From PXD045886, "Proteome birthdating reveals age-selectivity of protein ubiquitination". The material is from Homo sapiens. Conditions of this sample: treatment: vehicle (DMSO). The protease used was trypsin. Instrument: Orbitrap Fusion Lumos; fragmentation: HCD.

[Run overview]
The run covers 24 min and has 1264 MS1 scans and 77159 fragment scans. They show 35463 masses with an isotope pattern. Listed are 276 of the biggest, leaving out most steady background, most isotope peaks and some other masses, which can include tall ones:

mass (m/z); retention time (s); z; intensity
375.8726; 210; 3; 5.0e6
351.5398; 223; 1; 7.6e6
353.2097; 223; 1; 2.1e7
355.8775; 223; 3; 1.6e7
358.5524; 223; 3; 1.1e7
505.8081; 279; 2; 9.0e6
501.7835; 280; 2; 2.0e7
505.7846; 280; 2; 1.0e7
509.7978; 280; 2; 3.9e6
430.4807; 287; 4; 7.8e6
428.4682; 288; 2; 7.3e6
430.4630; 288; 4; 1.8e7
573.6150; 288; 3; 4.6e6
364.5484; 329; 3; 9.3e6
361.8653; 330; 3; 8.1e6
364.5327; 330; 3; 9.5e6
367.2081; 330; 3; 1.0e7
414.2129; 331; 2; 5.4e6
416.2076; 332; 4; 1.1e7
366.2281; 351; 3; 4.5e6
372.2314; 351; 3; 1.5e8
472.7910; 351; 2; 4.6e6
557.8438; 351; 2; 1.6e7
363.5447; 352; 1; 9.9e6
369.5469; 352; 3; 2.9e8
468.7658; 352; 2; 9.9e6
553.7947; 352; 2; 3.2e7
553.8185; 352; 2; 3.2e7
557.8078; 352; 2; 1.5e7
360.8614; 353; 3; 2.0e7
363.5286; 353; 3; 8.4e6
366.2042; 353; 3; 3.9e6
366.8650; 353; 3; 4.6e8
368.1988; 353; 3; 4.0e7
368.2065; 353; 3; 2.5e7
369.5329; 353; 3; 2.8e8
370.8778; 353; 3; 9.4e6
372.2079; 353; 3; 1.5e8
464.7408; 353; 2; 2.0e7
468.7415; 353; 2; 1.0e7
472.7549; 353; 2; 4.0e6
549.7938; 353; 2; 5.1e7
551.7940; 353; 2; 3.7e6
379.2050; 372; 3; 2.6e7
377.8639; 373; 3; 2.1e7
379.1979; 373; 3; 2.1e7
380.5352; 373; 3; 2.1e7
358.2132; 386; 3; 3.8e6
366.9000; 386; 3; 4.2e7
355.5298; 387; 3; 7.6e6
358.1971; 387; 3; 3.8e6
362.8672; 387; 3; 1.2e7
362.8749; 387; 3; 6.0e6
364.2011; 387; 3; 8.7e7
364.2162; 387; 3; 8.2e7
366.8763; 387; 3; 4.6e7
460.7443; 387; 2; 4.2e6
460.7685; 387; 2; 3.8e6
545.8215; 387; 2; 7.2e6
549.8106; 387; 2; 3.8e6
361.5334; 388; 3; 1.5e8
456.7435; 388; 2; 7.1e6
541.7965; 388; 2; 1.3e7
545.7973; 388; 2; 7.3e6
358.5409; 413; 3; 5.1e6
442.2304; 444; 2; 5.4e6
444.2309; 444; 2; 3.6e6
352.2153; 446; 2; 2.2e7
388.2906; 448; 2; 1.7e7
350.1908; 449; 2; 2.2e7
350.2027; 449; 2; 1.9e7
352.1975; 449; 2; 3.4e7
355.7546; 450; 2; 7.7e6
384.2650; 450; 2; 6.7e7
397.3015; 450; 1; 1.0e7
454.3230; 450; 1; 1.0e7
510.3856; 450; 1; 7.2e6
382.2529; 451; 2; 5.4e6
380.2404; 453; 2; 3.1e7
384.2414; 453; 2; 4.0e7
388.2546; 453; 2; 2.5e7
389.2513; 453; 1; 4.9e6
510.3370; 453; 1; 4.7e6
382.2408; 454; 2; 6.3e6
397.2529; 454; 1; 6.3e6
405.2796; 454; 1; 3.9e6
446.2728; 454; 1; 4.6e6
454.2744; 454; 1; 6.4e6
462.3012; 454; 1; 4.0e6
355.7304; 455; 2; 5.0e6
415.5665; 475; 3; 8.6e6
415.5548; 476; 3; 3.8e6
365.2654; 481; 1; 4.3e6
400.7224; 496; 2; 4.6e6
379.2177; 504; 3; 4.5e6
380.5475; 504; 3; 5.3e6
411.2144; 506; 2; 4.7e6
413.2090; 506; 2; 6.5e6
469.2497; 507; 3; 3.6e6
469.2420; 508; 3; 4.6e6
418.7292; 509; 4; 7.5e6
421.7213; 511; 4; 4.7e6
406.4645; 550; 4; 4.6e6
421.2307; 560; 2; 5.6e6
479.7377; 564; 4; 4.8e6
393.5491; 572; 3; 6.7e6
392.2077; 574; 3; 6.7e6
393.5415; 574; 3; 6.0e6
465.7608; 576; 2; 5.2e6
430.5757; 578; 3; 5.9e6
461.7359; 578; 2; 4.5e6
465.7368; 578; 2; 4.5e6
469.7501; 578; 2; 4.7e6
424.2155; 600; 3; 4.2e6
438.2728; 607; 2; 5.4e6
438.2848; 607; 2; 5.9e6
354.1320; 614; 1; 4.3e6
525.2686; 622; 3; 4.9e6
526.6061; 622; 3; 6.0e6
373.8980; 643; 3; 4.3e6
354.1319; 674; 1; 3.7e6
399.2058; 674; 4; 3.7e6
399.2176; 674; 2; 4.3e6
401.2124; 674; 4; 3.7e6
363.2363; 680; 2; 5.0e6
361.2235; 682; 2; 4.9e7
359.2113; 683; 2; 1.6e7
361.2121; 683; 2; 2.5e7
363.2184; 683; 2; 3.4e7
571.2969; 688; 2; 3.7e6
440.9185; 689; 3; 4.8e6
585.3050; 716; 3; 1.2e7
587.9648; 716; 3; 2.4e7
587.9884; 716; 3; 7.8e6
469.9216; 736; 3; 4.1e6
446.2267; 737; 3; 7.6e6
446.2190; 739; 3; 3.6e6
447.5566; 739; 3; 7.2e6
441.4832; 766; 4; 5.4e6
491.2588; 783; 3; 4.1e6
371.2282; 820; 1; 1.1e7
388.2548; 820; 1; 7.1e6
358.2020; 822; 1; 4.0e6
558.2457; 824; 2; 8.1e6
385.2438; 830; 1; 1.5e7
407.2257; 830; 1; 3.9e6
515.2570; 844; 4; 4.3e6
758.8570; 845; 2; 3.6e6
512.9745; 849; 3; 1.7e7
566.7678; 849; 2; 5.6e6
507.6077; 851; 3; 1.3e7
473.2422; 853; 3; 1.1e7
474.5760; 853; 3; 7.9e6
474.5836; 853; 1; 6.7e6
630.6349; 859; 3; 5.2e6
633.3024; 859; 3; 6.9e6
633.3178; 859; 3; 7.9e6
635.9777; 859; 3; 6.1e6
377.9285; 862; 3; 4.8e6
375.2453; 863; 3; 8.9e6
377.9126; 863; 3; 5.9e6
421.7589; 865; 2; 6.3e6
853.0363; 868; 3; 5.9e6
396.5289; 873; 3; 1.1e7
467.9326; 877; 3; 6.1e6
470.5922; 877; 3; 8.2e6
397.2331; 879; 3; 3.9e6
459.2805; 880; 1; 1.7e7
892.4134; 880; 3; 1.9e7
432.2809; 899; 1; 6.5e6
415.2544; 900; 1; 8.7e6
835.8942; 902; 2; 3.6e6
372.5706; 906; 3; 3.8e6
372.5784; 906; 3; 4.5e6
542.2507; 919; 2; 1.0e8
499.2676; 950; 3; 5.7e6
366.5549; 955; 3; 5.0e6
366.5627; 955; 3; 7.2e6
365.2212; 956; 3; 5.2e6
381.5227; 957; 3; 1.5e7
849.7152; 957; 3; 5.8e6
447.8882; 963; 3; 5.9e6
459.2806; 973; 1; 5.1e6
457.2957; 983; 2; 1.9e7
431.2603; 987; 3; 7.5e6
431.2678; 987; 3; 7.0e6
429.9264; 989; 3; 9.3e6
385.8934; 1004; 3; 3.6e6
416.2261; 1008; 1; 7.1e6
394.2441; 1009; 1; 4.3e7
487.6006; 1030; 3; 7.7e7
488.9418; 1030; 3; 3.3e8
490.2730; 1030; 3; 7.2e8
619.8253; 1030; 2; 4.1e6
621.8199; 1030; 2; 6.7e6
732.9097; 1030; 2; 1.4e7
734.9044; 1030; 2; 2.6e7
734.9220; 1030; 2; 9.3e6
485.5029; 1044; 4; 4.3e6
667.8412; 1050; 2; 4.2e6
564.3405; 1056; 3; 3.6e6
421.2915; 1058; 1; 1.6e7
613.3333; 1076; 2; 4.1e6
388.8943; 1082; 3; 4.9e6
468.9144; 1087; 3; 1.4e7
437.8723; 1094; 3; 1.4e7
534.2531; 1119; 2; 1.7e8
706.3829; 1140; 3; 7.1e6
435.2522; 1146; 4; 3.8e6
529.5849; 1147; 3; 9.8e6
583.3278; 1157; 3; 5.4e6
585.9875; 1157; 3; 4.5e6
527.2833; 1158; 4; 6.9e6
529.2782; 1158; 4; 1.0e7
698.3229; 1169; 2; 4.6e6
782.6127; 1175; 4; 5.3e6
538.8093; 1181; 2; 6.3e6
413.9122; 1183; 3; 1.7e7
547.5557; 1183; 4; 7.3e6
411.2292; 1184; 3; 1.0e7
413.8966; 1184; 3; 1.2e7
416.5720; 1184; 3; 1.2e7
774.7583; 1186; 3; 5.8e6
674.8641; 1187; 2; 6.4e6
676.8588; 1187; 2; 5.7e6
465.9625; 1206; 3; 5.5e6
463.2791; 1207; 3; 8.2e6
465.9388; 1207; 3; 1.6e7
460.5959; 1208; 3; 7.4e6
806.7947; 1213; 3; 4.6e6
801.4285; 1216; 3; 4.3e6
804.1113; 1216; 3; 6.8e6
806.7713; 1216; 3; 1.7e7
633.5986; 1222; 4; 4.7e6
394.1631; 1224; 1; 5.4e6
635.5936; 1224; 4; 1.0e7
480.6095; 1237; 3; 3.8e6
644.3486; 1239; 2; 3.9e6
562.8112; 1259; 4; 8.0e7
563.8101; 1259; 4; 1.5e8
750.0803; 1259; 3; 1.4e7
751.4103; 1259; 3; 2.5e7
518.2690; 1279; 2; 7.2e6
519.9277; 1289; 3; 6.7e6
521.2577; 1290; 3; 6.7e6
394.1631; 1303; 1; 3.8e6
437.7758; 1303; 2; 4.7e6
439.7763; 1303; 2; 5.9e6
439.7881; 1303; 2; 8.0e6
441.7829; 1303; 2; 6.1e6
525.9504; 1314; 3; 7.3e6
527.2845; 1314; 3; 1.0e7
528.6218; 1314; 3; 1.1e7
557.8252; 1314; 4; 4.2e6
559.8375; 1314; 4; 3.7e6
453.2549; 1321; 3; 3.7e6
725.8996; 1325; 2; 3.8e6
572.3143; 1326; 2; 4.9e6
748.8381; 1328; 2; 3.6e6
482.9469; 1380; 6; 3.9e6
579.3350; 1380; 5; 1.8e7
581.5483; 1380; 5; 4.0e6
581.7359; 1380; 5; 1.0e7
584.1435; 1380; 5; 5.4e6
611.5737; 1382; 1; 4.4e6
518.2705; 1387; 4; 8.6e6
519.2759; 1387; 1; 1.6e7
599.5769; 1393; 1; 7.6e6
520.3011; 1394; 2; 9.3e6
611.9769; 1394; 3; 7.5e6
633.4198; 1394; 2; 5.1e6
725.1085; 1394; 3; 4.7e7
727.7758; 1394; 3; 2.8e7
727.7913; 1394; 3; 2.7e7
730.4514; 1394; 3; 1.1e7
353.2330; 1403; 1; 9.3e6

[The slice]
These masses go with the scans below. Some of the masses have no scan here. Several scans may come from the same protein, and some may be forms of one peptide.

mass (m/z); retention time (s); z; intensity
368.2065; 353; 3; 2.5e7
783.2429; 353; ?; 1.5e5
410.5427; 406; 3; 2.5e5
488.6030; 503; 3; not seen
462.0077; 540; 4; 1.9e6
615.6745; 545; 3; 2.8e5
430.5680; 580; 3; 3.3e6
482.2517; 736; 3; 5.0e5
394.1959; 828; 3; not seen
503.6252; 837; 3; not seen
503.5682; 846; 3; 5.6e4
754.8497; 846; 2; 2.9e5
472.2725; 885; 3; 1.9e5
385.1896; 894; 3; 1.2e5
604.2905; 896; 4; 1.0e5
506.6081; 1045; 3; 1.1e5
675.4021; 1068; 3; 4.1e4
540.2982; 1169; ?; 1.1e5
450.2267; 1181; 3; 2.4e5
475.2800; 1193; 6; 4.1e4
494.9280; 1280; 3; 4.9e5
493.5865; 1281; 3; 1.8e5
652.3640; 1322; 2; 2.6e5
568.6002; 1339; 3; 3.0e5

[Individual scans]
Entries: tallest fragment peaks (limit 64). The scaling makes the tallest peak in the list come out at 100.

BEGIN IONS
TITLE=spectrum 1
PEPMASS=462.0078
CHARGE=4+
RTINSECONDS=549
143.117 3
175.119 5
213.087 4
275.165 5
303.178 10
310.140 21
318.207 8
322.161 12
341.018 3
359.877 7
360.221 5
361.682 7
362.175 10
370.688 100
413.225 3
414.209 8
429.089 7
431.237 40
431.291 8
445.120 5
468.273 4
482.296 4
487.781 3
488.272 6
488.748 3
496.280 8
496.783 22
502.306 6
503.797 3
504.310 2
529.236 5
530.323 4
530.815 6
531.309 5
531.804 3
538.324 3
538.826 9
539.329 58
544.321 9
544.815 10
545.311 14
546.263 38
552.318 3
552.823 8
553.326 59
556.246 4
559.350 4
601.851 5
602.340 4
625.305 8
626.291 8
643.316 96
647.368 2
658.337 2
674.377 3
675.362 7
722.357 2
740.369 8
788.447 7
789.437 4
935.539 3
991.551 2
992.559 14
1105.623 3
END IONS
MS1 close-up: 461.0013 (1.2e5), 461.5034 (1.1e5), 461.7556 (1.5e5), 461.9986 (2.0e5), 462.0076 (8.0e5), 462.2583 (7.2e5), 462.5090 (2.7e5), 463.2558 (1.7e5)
Annotated peaks: no ion series assigned
Best candidate: no reliable match

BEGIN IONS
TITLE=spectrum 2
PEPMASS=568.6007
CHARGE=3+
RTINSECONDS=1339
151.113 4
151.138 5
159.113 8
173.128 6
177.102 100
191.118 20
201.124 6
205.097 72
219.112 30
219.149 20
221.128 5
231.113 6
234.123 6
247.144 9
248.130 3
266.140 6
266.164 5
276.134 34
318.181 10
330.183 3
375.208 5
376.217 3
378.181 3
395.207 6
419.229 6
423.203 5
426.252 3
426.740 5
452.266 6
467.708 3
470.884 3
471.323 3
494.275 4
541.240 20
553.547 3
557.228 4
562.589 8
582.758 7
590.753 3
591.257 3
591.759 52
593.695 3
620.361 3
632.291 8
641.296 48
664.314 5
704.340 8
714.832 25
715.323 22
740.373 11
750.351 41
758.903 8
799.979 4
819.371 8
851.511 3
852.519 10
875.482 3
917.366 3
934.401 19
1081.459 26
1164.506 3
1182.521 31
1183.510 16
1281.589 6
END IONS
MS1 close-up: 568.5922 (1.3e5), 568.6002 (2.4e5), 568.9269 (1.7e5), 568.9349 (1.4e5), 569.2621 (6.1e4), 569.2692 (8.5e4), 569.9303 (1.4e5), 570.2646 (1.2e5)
Annotated peaks:
ion	m/z
y1	151.138
y2	266.164
y4	452.266
y7	819.371
y8	934.401
y8 2+	467.708
y9 2+	541.240
y10	1182.521
y10 2+	591.759
y11	1281.589
y11 2+	641.296
y12 2+	714.832
y13 2+	750.351
b2	205.097
b3	276.134
b4	423.203
y10-H2O	1164.506
y10-H2O 2+	582.758
y11-H2O 2+	632.291
a2	177.102
a4	395.207
int VT-CO	173.128
int FA-CO	191.118
int VT	201.124
int FA	219.112
int FV-CO	219.149
int FV	247.144
int AFV	318.181
int AFVT	419.229
Best candidate: GFAFVTFDDHDSVDK[+4.0251] [0.99]
From: Heterogeneous nuclear ribonucleoprotein A1 (HNRNPA1, P09651) (or a close relative)

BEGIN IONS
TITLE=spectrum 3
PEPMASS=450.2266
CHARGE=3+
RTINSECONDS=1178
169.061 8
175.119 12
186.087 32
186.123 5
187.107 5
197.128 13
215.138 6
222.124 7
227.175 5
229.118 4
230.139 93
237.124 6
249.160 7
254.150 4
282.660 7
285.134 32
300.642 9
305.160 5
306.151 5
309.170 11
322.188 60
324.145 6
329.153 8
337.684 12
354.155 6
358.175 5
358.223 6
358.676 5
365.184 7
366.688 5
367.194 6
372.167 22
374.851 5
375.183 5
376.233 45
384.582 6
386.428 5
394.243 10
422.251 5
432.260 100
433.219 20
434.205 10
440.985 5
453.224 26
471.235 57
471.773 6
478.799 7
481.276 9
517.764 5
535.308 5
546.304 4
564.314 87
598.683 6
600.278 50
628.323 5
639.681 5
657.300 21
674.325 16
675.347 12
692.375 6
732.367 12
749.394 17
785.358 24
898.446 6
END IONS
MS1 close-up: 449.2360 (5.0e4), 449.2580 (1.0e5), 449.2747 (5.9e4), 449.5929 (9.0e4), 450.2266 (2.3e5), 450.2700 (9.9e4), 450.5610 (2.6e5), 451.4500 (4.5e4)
Annotated peaks:
ion	m/z
y1	175.119
y2	322.188
y4	564.314
y4 2+	282.660
y5	692.375
y6	749.394
b2	285.134
b3	372.167
b4	471.235
b5	600.278
b5 2+	300.642
b6	657.300
b6 2+	329.153
b7	785.358
b8	898.446
y2-NH3	305.160
y3-H2O	433.219
y3-NH3	434.205
y4-H2O	546.304
y5-NH3	675.347
y5-H2O 2+	337.684
y6-NH3	732.367
y6-NH3 2+	366.688
b3-H2O	354.155
b4-H2O	453.224
int GQ	186.087
int SV	187.107
int VE	229.118
Best candidate: HFSVEGQLEFR [0.99]
From: Heat shock protein HSP 90-beta (HSP90AB1, P08238) (or a close relative)

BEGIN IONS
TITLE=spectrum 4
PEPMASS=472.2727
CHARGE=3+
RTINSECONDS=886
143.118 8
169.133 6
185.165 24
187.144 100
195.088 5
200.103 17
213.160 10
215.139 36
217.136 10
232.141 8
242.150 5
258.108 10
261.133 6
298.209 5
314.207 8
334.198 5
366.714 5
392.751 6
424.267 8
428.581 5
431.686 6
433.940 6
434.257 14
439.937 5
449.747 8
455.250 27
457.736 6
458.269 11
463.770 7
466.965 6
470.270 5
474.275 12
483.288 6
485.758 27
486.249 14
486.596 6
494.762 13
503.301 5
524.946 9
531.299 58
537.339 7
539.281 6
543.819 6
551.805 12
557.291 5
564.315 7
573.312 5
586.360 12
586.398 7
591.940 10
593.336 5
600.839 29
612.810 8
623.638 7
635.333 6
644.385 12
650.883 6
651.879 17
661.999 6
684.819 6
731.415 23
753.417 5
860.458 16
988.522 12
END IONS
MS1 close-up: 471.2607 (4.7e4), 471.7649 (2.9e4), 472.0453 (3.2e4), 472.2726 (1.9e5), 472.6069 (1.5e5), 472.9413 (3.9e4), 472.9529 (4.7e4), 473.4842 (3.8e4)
Annotated peaks:
ion	m/z
y2	232.141
y3	474.275
y4	531.299
y5	644.385
y6	731.415
y7	860.458
y8	988.522
y8 2+	494.762
y10 2+	600.839
b2	215.139
b3	314.207
y8-H2O 2+	485.758
y8-NH3 2+	486.249
b5-H2O	537.339
b7-H2O	753.417
a2	187.144
int IV-CO	185.165
int IV	213.160
int LQ	242.150
int QE	258.108
int IGK[+114.0429]G	470.270
Best candidate: TIVLQESIGK[+114.0429]GR [0.99]
From: TGF-beta receptor type-1 (TGFBR1, P36897)

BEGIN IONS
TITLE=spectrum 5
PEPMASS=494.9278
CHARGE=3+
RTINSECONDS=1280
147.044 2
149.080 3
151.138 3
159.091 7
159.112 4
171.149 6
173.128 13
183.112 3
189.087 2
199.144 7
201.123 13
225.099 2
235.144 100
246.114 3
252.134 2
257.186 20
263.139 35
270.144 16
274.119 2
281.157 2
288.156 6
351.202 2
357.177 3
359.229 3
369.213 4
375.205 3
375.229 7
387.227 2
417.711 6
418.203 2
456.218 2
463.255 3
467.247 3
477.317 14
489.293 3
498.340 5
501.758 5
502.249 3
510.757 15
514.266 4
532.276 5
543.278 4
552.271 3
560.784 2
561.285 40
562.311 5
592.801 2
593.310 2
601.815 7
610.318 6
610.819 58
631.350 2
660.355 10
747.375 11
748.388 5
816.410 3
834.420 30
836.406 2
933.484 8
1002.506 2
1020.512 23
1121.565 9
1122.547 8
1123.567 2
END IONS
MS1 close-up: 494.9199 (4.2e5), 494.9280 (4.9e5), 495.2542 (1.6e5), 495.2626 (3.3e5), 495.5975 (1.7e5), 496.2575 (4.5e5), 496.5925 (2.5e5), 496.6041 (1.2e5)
Annotated peaks:
ion	m/z
y1	151.138
y3	375.229
y4 2+	281.157
y5	747.375
y6	834.420
y6 2+	417.711
y7	933.484
y7 2+	467.247
y8	1020.512
y8 2+	510.757
y9	1121.565
y9 2+	561.285
y10 2+	610.819
y11 2+	660.355
b2	263.139
b4	463.255
y6-H2O	816.410
y8-H2O	1002.506
y8-H2O 2+	501.758
y8-NH3 2+	502.249
y10-H2O 2+	601.815
b5-H2O	532.276
b6-H2O	631.350
a2	235.144
int VV-CO	171.149
int VT-CO	173.128
int VT-H2O	183.112
int TS	189.087
int VV	199.144
int VT	201.123
int SH	225.099
int VTS-H2O	270.144
int SW	274.119
int VTS	288.156
immonium W	159.091
Best candidate: YVVTSVSWWSHK[+4.0251] [0.99]
From: Eukaryotic translation initiation factor 3 subunit B (EIF3B, P55884)

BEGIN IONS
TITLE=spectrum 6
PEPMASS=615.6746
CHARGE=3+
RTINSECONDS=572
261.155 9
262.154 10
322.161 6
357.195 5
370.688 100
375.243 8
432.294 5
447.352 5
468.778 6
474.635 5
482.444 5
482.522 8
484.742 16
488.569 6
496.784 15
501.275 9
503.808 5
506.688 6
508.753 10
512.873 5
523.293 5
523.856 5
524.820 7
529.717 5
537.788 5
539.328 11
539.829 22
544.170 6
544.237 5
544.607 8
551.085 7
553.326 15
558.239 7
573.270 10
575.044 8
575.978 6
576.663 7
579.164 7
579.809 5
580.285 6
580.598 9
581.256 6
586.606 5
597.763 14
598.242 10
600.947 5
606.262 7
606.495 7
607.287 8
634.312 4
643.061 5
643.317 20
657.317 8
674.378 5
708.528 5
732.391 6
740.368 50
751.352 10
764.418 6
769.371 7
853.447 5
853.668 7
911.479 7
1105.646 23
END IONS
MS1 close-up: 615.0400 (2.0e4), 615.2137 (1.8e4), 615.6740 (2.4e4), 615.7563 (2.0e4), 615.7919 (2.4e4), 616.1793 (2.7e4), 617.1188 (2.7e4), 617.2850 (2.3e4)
Annotated peaks: no ion series assigned
Best candidate: no reliable match

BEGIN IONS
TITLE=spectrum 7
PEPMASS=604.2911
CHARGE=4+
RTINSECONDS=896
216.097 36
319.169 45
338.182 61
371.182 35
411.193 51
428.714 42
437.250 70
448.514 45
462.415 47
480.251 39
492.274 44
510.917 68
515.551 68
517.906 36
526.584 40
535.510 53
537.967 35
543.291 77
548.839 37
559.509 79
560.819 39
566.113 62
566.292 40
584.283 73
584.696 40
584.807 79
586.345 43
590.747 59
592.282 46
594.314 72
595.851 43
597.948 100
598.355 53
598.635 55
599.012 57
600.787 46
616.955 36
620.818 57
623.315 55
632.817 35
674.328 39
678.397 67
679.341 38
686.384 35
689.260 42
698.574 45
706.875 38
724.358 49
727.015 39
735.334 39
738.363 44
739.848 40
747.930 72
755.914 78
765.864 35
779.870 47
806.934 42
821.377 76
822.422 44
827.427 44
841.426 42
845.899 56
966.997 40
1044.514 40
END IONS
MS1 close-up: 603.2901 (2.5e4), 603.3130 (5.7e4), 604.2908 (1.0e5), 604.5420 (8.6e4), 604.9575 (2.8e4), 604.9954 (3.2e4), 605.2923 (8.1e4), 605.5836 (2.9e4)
Annotated peaks:
ion	m/z
y2	338.182
y3	437.250
y4	566.292
y5	623.315
y6	724.358
b6	679.341
b10 2+	543.291
b15 2+	845.899
b16 3+	597.948
b17 3+	616.955
y7-NH3	821.377
y7-NH3 2+	411.193
b11-H2O 2+	584.807
b14-H2O 2+	779.870
Best candidate: VLHEAEGHIVTC[+57.0215]ETNTGEVYR [0.90]
From: Small nuclear ribonucleoprotein Sm D3 (SNRPD3, P62318)

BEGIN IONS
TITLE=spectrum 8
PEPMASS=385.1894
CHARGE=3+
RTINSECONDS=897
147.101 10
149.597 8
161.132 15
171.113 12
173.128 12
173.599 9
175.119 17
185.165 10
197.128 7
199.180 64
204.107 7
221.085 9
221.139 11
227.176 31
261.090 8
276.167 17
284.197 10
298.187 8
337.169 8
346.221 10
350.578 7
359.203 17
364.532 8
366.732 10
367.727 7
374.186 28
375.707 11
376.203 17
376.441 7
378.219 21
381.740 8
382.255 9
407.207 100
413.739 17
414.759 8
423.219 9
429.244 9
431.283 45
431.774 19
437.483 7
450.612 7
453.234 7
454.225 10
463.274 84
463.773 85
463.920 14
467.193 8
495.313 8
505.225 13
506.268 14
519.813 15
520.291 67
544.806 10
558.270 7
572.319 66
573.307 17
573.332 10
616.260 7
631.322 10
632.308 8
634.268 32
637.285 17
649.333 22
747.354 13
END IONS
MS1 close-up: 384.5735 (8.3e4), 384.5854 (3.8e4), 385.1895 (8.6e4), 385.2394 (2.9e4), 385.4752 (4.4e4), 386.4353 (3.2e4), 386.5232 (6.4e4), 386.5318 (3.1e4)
Annotated peaks:
ion	m/z
y1	175.119
y2	276.167
y3	407.207
y3 2+	204.107
y4	520.291
y5	649.333
b2	374.186
b3	505.225
b4	634.268
b5	747.354
y5-H2O	631.322
y5-NH3	632.308
b4-H2O	616.260
Best candidate: K[+114.0429]MMEIMTR [0.99]
From: Small ribosomal subunit protein eS1 (RPS3A, P61247)

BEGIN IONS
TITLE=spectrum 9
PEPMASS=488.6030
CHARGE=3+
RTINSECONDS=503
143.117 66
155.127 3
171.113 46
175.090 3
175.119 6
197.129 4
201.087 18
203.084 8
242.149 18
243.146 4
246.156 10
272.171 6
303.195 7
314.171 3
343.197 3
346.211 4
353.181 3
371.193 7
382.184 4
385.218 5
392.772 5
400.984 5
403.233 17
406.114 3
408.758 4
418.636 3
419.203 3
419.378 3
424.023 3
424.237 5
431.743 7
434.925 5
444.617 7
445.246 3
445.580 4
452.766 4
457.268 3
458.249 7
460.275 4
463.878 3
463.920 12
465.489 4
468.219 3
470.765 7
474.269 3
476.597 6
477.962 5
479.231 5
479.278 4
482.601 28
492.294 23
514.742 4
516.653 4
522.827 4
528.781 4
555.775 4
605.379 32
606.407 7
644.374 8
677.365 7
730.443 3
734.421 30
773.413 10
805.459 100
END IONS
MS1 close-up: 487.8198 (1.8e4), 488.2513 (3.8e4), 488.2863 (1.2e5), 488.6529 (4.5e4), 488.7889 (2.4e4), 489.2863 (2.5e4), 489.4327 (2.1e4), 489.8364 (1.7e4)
Annotated peaks: no ion series assigned
Best candidate: no peptide assigned

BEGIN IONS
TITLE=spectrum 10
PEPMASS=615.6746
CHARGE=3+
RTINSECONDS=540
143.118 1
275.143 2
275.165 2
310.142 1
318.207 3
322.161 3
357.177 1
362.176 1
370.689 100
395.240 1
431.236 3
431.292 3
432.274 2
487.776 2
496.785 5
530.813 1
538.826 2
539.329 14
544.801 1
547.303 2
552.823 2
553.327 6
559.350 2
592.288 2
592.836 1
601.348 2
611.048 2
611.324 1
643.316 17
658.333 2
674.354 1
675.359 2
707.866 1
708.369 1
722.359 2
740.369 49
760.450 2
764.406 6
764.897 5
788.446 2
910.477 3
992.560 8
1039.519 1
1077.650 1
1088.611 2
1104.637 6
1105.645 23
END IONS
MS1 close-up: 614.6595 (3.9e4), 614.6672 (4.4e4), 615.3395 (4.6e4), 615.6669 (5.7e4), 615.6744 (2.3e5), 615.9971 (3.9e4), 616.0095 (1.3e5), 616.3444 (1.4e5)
Annotated peaks: no ion series assigned
Best candidate: unknown

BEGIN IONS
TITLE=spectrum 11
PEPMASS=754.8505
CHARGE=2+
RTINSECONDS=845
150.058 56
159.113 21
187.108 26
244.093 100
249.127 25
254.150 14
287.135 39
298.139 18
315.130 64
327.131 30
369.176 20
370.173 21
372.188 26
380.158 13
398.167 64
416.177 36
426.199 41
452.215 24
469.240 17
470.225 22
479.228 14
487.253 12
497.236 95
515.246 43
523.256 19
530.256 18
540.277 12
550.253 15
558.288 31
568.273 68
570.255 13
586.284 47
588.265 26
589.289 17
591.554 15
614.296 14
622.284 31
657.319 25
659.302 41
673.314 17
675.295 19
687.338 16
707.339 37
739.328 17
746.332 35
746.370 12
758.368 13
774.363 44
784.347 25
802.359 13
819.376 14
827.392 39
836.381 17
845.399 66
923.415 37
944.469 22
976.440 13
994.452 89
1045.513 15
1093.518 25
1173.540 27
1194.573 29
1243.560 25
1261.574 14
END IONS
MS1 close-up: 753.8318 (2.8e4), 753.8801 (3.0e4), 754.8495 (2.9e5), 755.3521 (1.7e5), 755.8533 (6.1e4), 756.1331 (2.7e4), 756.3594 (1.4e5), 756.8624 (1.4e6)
Annotated peaks:
ion	m/z
y1	150.058
y2	249.127
y5	707.339
y6	836.381
y7	923.415
y8	994.452
y9	1093.518
y10	1194.573
b3	244.093
b4	315.130
b5	416.177
b6	515.246
b7	586.284
b8	673.314
b9	802.359
b11	1173.540
y8-H2O	976.440
b5-H2O	398.167
b6-H2O	497.236
b7-H2O	568.273
b9-H2O	784.347
a4	287.135
a6	487.253
a7	558.288
a9	774.363
prec-NH3 2+	746.332
int SV-CO	159.113
int SV	187.108
int EK[+114.0429]	372.188
int ASEK[+114.0429]	530.256
int SEK[+114.0429]E	588.265
Best candidate: AGDATVASEK[+114.0429]ESVM [0.99]
From: Neutral amino acid transporter B(0) (SLC1A5, Q15758)

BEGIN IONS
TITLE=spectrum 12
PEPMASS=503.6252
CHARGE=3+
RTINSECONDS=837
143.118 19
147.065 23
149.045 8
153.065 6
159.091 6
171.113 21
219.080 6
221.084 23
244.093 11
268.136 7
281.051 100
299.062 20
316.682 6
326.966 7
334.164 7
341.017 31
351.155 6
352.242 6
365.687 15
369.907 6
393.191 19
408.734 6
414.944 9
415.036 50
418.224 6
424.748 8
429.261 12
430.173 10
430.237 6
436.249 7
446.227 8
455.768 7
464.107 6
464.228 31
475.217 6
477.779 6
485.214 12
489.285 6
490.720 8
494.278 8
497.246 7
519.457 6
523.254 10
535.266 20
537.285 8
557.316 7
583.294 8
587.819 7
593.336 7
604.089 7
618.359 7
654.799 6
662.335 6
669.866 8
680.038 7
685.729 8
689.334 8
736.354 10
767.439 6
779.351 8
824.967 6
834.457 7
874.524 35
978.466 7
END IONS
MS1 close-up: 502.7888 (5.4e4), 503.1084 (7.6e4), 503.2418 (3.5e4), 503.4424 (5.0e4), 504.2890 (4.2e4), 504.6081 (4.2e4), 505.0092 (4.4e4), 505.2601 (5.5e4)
Annotated peaks: no ion series assigned
Best candidate: no confident match

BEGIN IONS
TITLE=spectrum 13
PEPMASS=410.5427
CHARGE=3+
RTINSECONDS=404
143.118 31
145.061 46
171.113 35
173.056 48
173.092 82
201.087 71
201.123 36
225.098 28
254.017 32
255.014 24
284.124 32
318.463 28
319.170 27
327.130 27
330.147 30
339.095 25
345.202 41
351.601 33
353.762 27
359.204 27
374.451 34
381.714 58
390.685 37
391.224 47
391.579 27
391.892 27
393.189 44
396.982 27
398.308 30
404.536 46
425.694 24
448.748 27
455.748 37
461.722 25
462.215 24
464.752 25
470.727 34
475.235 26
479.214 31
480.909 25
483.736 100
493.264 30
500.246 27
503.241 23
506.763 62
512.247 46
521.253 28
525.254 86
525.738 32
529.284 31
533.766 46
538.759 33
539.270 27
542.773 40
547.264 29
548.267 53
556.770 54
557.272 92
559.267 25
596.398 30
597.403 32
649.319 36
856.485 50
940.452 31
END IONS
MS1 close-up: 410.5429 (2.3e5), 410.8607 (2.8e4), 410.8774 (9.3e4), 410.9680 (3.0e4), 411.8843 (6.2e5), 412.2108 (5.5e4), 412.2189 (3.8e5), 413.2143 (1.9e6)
Annotated peaks:
ion	m/z
b2	201.123
b5	512.247
b8	940.452
b8 2+	470.727
b9 2+	521.253
b10 2+	556.770
y2-H2O	171.113
b8-H2O 2+	461.722
b8-NH3 2+	462.215
prec-H2O 3+	404.536
Best candidate: LSHSSK[+114.0429]GETAV [0.98]
From: Frizzled-7 (FZD7, O75084)

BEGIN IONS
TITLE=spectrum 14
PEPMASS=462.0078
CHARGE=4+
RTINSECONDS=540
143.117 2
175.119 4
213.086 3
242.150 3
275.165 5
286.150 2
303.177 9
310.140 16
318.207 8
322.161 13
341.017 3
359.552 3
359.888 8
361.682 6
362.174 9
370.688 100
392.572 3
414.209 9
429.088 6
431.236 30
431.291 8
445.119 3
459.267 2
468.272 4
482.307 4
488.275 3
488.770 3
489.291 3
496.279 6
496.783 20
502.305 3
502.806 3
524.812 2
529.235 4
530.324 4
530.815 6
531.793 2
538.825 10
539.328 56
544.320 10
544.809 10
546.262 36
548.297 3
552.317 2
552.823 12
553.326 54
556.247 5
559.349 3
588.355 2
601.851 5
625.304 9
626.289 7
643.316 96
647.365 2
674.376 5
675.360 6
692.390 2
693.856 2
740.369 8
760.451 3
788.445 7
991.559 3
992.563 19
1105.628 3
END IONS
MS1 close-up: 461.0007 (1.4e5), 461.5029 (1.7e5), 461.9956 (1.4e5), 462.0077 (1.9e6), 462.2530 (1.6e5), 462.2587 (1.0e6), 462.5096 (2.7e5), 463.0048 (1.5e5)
Annotated peaks:
ion	m/z
y1	175.119
y2	303.177
y4	546.262
y5	643.316
y5 2+	322.161
b3	242.150
b5	502.305
y2-NH3	286.150
y4-NH3	529.235
y5-H2O	625.304
y5-NH3	626.289
Best candidate: GALFLKVQVGSTPQDQR isolated at M+1 [0.90]

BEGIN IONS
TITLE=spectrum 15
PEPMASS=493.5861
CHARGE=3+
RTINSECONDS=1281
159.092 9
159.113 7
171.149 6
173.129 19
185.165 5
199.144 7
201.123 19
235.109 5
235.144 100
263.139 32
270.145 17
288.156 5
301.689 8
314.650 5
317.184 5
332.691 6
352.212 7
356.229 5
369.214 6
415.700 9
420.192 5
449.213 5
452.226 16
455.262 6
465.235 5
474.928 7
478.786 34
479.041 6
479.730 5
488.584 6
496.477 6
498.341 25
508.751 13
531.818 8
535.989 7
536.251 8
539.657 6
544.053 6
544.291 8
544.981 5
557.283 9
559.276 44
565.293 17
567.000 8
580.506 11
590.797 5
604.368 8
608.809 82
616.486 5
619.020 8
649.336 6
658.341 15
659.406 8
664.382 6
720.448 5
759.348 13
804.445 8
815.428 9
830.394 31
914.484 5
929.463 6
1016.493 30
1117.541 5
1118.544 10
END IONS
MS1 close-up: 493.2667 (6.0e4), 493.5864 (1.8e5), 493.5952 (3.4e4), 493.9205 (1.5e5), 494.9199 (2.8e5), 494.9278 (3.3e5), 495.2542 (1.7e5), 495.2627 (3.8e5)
Relative to scan 5, this peptide measures about 4.03 Da lighter. Shared peaks include that scan's b2. Shifted by that mass, divided by the ion's charge: that scan's y6 to 830.394, y6 2+ to 415.700, y7 to 929.463, y7 2+ to 465.235, y8 to 1016.493.
Annotated peaks:
ion	m/z
y4	557.283
y6	830.394
y6 2+	415.700
y7	929.463
y7 2+	465.235
y8	1016.493
y8 2+	508.751
y9	1117.541
y9 2+	559.276
y10 2+	608.809
y11 2+	658.341
b2	263.139
y11-H2O 2+	649.336
a2	235.144
int VV-CO	171.149
int VT-CO	173.129
int VV	199.144
int VT	201.123
int VTS-H2O	270.145
int VTS	288.156
immonium W	159.092
Best candidate: YVVTSVSWWSHK [0.99]
From: Eukaryotic translation initiation factor 3 subunit B (EIF3B, P55884)

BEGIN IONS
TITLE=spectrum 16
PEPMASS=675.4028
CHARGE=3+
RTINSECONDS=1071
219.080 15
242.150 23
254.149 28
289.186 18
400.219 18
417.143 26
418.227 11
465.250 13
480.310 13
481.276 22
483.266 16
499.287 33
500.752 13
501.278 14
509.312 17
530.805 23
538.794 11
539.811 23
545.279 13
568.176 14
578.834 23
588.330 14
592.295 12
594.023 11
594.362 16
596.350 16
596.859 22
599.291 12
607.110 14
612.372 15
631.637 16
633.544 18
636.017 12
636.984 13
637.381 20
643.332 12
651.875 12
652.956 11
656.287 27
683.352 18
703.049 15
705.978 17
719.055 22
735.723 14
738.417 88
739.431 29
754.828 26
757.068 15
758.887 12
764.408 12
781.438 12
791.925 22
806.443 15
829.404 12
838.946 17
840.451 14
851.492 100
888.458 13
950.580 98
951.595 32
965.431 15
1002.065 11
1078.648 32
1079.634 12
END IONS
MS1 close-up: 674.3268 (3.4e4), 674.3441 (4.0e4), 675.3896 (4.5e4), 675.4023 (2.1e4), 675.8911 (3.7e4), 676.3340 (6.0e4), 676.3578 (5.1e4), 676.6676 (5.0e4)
Annotated peaks: no ion series assigned
Best candidate: not identified

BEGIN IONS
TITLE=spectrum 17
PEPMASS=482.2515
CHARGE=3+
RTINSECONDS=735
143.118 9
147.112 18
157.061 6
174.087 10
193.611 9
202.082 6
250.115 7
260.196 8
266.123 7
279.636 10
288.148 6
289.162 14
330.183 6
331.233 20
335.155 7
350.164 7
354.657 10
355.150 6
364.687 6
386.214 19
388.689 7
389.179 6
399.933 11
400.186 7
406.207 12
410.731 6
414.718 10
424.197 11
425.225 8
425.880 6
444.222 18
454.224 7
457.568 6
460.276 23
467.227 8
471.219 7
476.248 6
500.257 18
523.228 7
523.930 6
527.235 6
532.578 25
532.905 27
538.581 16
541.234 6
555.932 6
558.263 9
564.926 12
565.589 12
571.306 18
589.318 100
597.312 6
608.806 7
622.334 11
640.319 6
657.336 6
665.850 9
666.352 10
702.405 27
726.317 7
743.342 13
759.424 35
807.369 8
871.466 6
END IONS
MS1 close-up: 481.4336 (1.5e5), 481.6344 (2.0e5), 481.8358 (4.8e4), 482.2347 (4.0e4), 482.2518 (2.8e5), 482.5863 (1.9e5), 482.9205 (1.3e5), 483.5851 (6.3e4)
Annotated peaks:
ion	m/z
y1	147.112
y2	260.196
y3	331.233
y4	460.276
y5	589.318
y6	702.405
y7	759.424
y10 2+	622.334
y11 2+	665.850
b2	202.082
b3	444.222
b4	558.263
b4 2+	279.636
b6	743.342
y5-H2O	571.306
y11-NH3 2+	657.336
b4-NH3	541.234
b6-NH3	726.317
a2	174.087
prec-H2O 3+	476.248
y11 2+ iso1	666.352
Best candidate: NSK[+114.0429]NQGIEEALK [0.99]
From: Vinculin (VCL, P18206)

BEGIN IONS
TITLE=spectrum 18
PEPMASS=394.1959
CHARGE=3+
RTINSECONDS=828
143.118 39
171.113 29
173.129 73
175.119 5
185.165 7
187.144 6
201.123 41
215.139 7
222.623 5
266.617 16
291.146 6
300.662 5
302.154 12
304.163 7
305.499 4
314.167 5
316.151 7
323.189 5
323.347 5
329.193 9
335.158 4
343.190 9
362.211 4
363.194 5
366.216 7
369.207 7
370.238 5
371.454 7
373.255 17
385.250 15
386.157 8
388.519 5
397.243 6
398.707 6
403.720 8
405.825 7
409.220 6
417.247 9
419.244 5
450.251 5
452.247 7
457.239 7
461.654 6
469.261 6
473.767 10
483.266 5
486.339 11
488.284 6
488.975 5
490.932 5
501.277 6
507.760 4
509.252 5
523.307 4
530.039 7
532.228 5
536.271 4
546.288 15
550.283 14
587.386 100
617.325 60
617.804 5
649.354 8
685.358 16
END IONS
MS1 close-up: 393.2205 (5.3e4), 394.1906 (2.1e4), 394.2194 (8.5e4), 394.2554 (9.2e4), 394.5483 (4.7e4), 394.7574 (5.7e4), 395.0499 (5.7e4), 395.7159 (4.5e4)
Annotated peaks:
ion	m/z
y1	175.119
y3	419.244
y4	550.283
y5	649.354
b4	532.228
b4 2+	266.617
b5 2+	316.151
b3-H2O	386.157
prec-NH3 3+	388.519
Best candidate: HEHQVMLMR [0.90]
From: Non-POU domain-containing octamer-binding protein (NONO, Q15233)

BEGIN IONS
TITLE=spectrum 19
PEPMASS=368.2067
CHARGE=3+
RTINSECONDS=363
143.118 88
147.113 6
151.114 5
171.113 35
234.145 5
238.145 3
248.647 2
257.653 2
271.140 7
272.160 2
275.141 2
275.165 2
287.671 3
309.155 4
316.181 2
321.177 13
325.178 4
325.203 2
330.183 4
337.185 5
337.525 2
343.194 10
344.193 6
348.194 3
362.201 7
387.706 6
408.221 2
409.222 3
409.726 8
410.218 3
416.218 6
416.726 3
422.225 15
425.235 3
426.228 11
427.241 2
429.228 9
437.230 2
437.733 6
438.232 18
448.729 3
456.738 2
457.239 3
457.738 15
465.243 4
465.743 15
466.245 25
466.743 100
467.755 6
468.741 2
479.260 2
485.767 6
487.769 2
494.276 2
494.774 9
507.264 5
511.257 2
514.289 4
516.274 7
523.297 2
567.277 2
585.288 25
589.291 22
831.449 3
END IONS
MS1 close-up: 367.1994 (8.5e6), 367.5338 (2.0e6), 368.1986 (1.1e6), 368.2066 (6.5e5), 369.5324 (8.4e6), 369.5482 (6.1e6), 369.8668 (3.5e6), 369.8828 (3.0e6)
Annotated peaks: no ion series assigned
Best candidate: no reliable match

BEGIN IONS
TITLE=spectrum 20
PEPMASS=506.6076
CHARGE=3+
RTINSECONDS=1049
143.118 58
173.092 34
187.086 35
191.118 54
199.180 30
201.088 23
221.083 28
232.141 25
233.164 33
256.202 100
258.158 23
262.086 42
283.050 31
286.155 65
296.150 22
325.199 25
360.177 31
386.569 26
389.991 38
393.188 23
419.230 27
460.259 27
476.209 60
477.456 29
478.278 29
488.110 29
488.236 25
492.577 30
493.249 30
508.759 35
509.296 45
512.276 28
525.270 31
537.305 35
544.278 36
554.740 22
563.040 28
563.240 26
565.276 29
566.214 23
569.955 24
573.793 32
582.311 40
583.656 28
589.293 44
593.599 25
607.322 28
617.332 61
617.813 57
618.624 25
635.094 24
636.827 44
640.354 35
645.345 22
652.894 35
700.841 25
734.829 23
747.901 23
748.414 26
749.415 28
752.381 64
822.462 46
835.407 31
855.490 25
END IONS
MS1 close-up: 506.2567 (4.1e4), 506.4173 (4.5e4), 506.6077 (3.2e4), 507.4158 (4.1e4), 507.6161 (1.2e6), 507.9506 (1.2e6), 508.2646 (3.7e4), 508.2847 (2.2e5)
Annotated peaks: no ion series assigned
Best candidate: unknown

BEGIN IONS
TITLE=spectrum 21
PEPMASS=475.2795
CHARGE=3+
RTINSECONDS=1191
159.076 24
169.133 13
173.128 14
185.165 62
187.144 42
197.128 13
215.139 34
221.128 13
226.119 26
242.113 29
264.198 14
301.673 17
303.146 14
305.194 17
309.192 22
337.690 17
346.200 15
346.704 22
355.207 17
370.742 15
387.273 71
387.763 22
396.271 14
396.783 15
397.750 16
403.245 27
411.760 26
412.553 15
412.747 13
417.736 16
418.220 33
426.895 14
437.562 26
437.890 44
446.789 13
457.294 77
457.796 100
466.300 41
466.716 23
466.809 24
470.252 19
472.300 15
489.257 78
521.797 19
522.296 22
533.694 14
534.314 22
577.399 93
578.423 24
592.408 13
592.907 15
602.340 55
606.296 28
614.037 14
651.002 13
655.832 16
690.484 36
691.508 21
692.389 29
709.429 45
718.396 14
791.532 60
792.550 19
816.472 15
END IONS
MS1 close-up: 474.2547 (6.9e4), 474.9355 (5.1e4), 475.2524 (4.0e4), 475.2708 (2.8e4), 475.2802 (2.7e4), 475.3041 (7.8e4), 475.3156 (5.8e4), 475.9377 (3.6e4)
Annotated peaks: no ion series assigned
Best candidate: unknown

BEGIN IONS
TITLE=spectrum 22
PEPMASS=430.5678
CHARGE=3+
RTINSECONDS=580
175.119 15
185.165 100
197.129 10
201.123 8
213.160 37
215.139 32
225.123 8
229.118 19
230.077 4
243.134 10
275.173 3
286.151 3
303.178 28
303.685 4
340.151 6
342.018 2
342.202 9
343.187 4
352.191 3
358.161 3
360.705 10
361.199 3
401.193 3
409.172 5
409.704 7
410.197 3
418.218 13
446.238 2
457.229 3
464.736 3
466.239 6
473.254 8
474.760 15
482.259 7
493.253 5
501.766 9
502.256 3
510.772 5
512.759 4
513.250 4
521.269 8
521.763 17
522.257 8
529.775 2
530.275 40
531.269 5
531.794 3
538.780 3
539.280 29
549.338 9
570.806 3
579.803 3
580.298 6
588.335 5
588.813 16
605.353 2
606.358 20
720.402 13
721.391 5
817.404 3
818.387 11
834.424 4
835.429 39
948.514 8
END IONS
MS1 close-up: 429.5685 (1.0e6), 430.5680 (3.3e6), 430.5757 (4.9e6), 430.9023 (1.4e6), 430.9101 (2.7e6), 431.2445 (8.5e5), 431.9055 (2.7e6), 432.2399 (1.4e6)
Annotated peaks: no ion series assigned
Best candidate: no peptide assigned

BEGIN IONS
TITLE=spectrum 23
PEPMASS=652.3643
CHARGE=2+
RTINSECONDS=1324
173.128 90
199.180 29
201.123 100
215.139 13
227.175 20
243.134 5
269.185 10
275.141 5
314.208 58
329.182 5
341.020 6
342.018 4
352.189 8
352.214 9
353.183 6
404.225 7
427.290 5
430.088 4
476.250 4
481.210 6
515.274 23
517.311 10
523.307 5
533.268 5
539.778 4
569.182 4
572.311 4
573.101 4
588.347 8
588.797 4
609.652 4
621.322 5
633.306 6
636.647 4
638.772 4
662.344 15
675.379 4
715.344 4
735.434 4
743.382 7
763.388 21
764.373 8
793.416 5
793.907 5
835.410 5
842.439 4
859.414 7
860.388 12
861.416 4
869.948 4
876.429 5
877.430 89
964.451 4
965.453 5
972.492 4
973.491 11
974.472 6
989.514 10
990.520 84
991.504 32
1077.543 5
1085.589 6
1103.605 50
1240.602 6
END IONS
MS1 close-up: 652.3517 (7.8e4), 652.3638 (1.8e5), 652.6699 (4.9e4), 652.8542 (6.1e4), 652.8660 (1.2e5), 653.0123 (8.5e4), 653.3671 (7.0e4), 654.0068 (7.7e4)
Annotated peaks:
ion	m/z
y3	352.214
y4	515.274
y5	662.344
y6	763.388
y7	877.430
y8	990.520
y9	1103.605
b2	201.123
b3	314.208
b4	427.290
y7-H2O	859.414
y8-NH3	973.491
y9-H2O	1085.589
a2	173.128
int LI-CO	199.180
int LI	227.175
int INT	329.182
int INTF	476.250
Best candidate: SLIINTFYSNK[+4.0251] [0.99]
From: Heat shock protein HSP 90-beta (HSP90AB1, P08238) (or a close relative)

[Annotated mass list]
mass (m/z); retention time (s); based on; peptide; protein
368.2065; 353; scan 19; unknown; -
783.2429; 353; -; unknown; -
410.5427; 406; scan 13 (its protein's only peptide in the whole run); LSHSSK[+114.0429]GETAV; FZD7 (rests on one peptide)
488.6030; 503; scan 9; unknown; -
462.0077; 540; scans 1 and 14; GALFLKVQVGSTPQDQR isolated at M+1; -
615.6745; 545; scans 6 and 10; unknown; -
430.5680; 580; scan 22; unknown; -
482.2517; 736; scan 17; NSK[+114.0429]NQGIEEALK; VCL
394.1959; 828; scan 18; HEHQVMLMR; NONO
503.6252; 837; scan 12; unknown; -
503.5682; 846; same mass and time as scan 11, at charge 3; AGDATVASEK[+114.0429]ESVM; SLC1A5
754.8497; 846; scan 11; AGDATVASEK[+114.0429]ESVM; SLC1A5
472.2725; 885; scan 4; TIVLQESIGK[+114.0429]GR; TGFBR1
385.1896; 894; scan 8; K[+114.0429]MMEIMTR; RPS3A
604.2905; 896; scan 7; VLHEAEGHIVTC[+57.0215]ETNTGEVYR; SNRPD3
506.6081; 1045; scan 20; unknown; -
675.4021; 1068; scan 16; unknown; -
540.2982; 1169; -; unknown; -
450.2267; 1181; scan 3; HFSVEGQLEFR; HSP90AB1 (or a close relative)
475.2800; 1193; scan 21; unknown; -
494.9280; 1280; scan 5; YVVTSVSWWSHK[+4.0251]; EIF3B
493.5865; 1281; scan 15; YVVTSVSWWSHK; EIF3B
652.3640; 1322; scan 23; SLIINTFYSNK[+4.0251]; HSP90AB1 (or a close relative)
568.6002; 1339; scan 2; GFAFVTFDDHDSVDK[+4.0251]; HNRNPA1 (or a close relative)

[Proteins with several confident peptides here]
- Scans 3 and 23: 2 peptides of Heat shock protein HSP 90-beta (HSP90AB1, P08238). These scans cover residues 26-36 and 320-330 of its 724 residues. Each could also come from a close relative.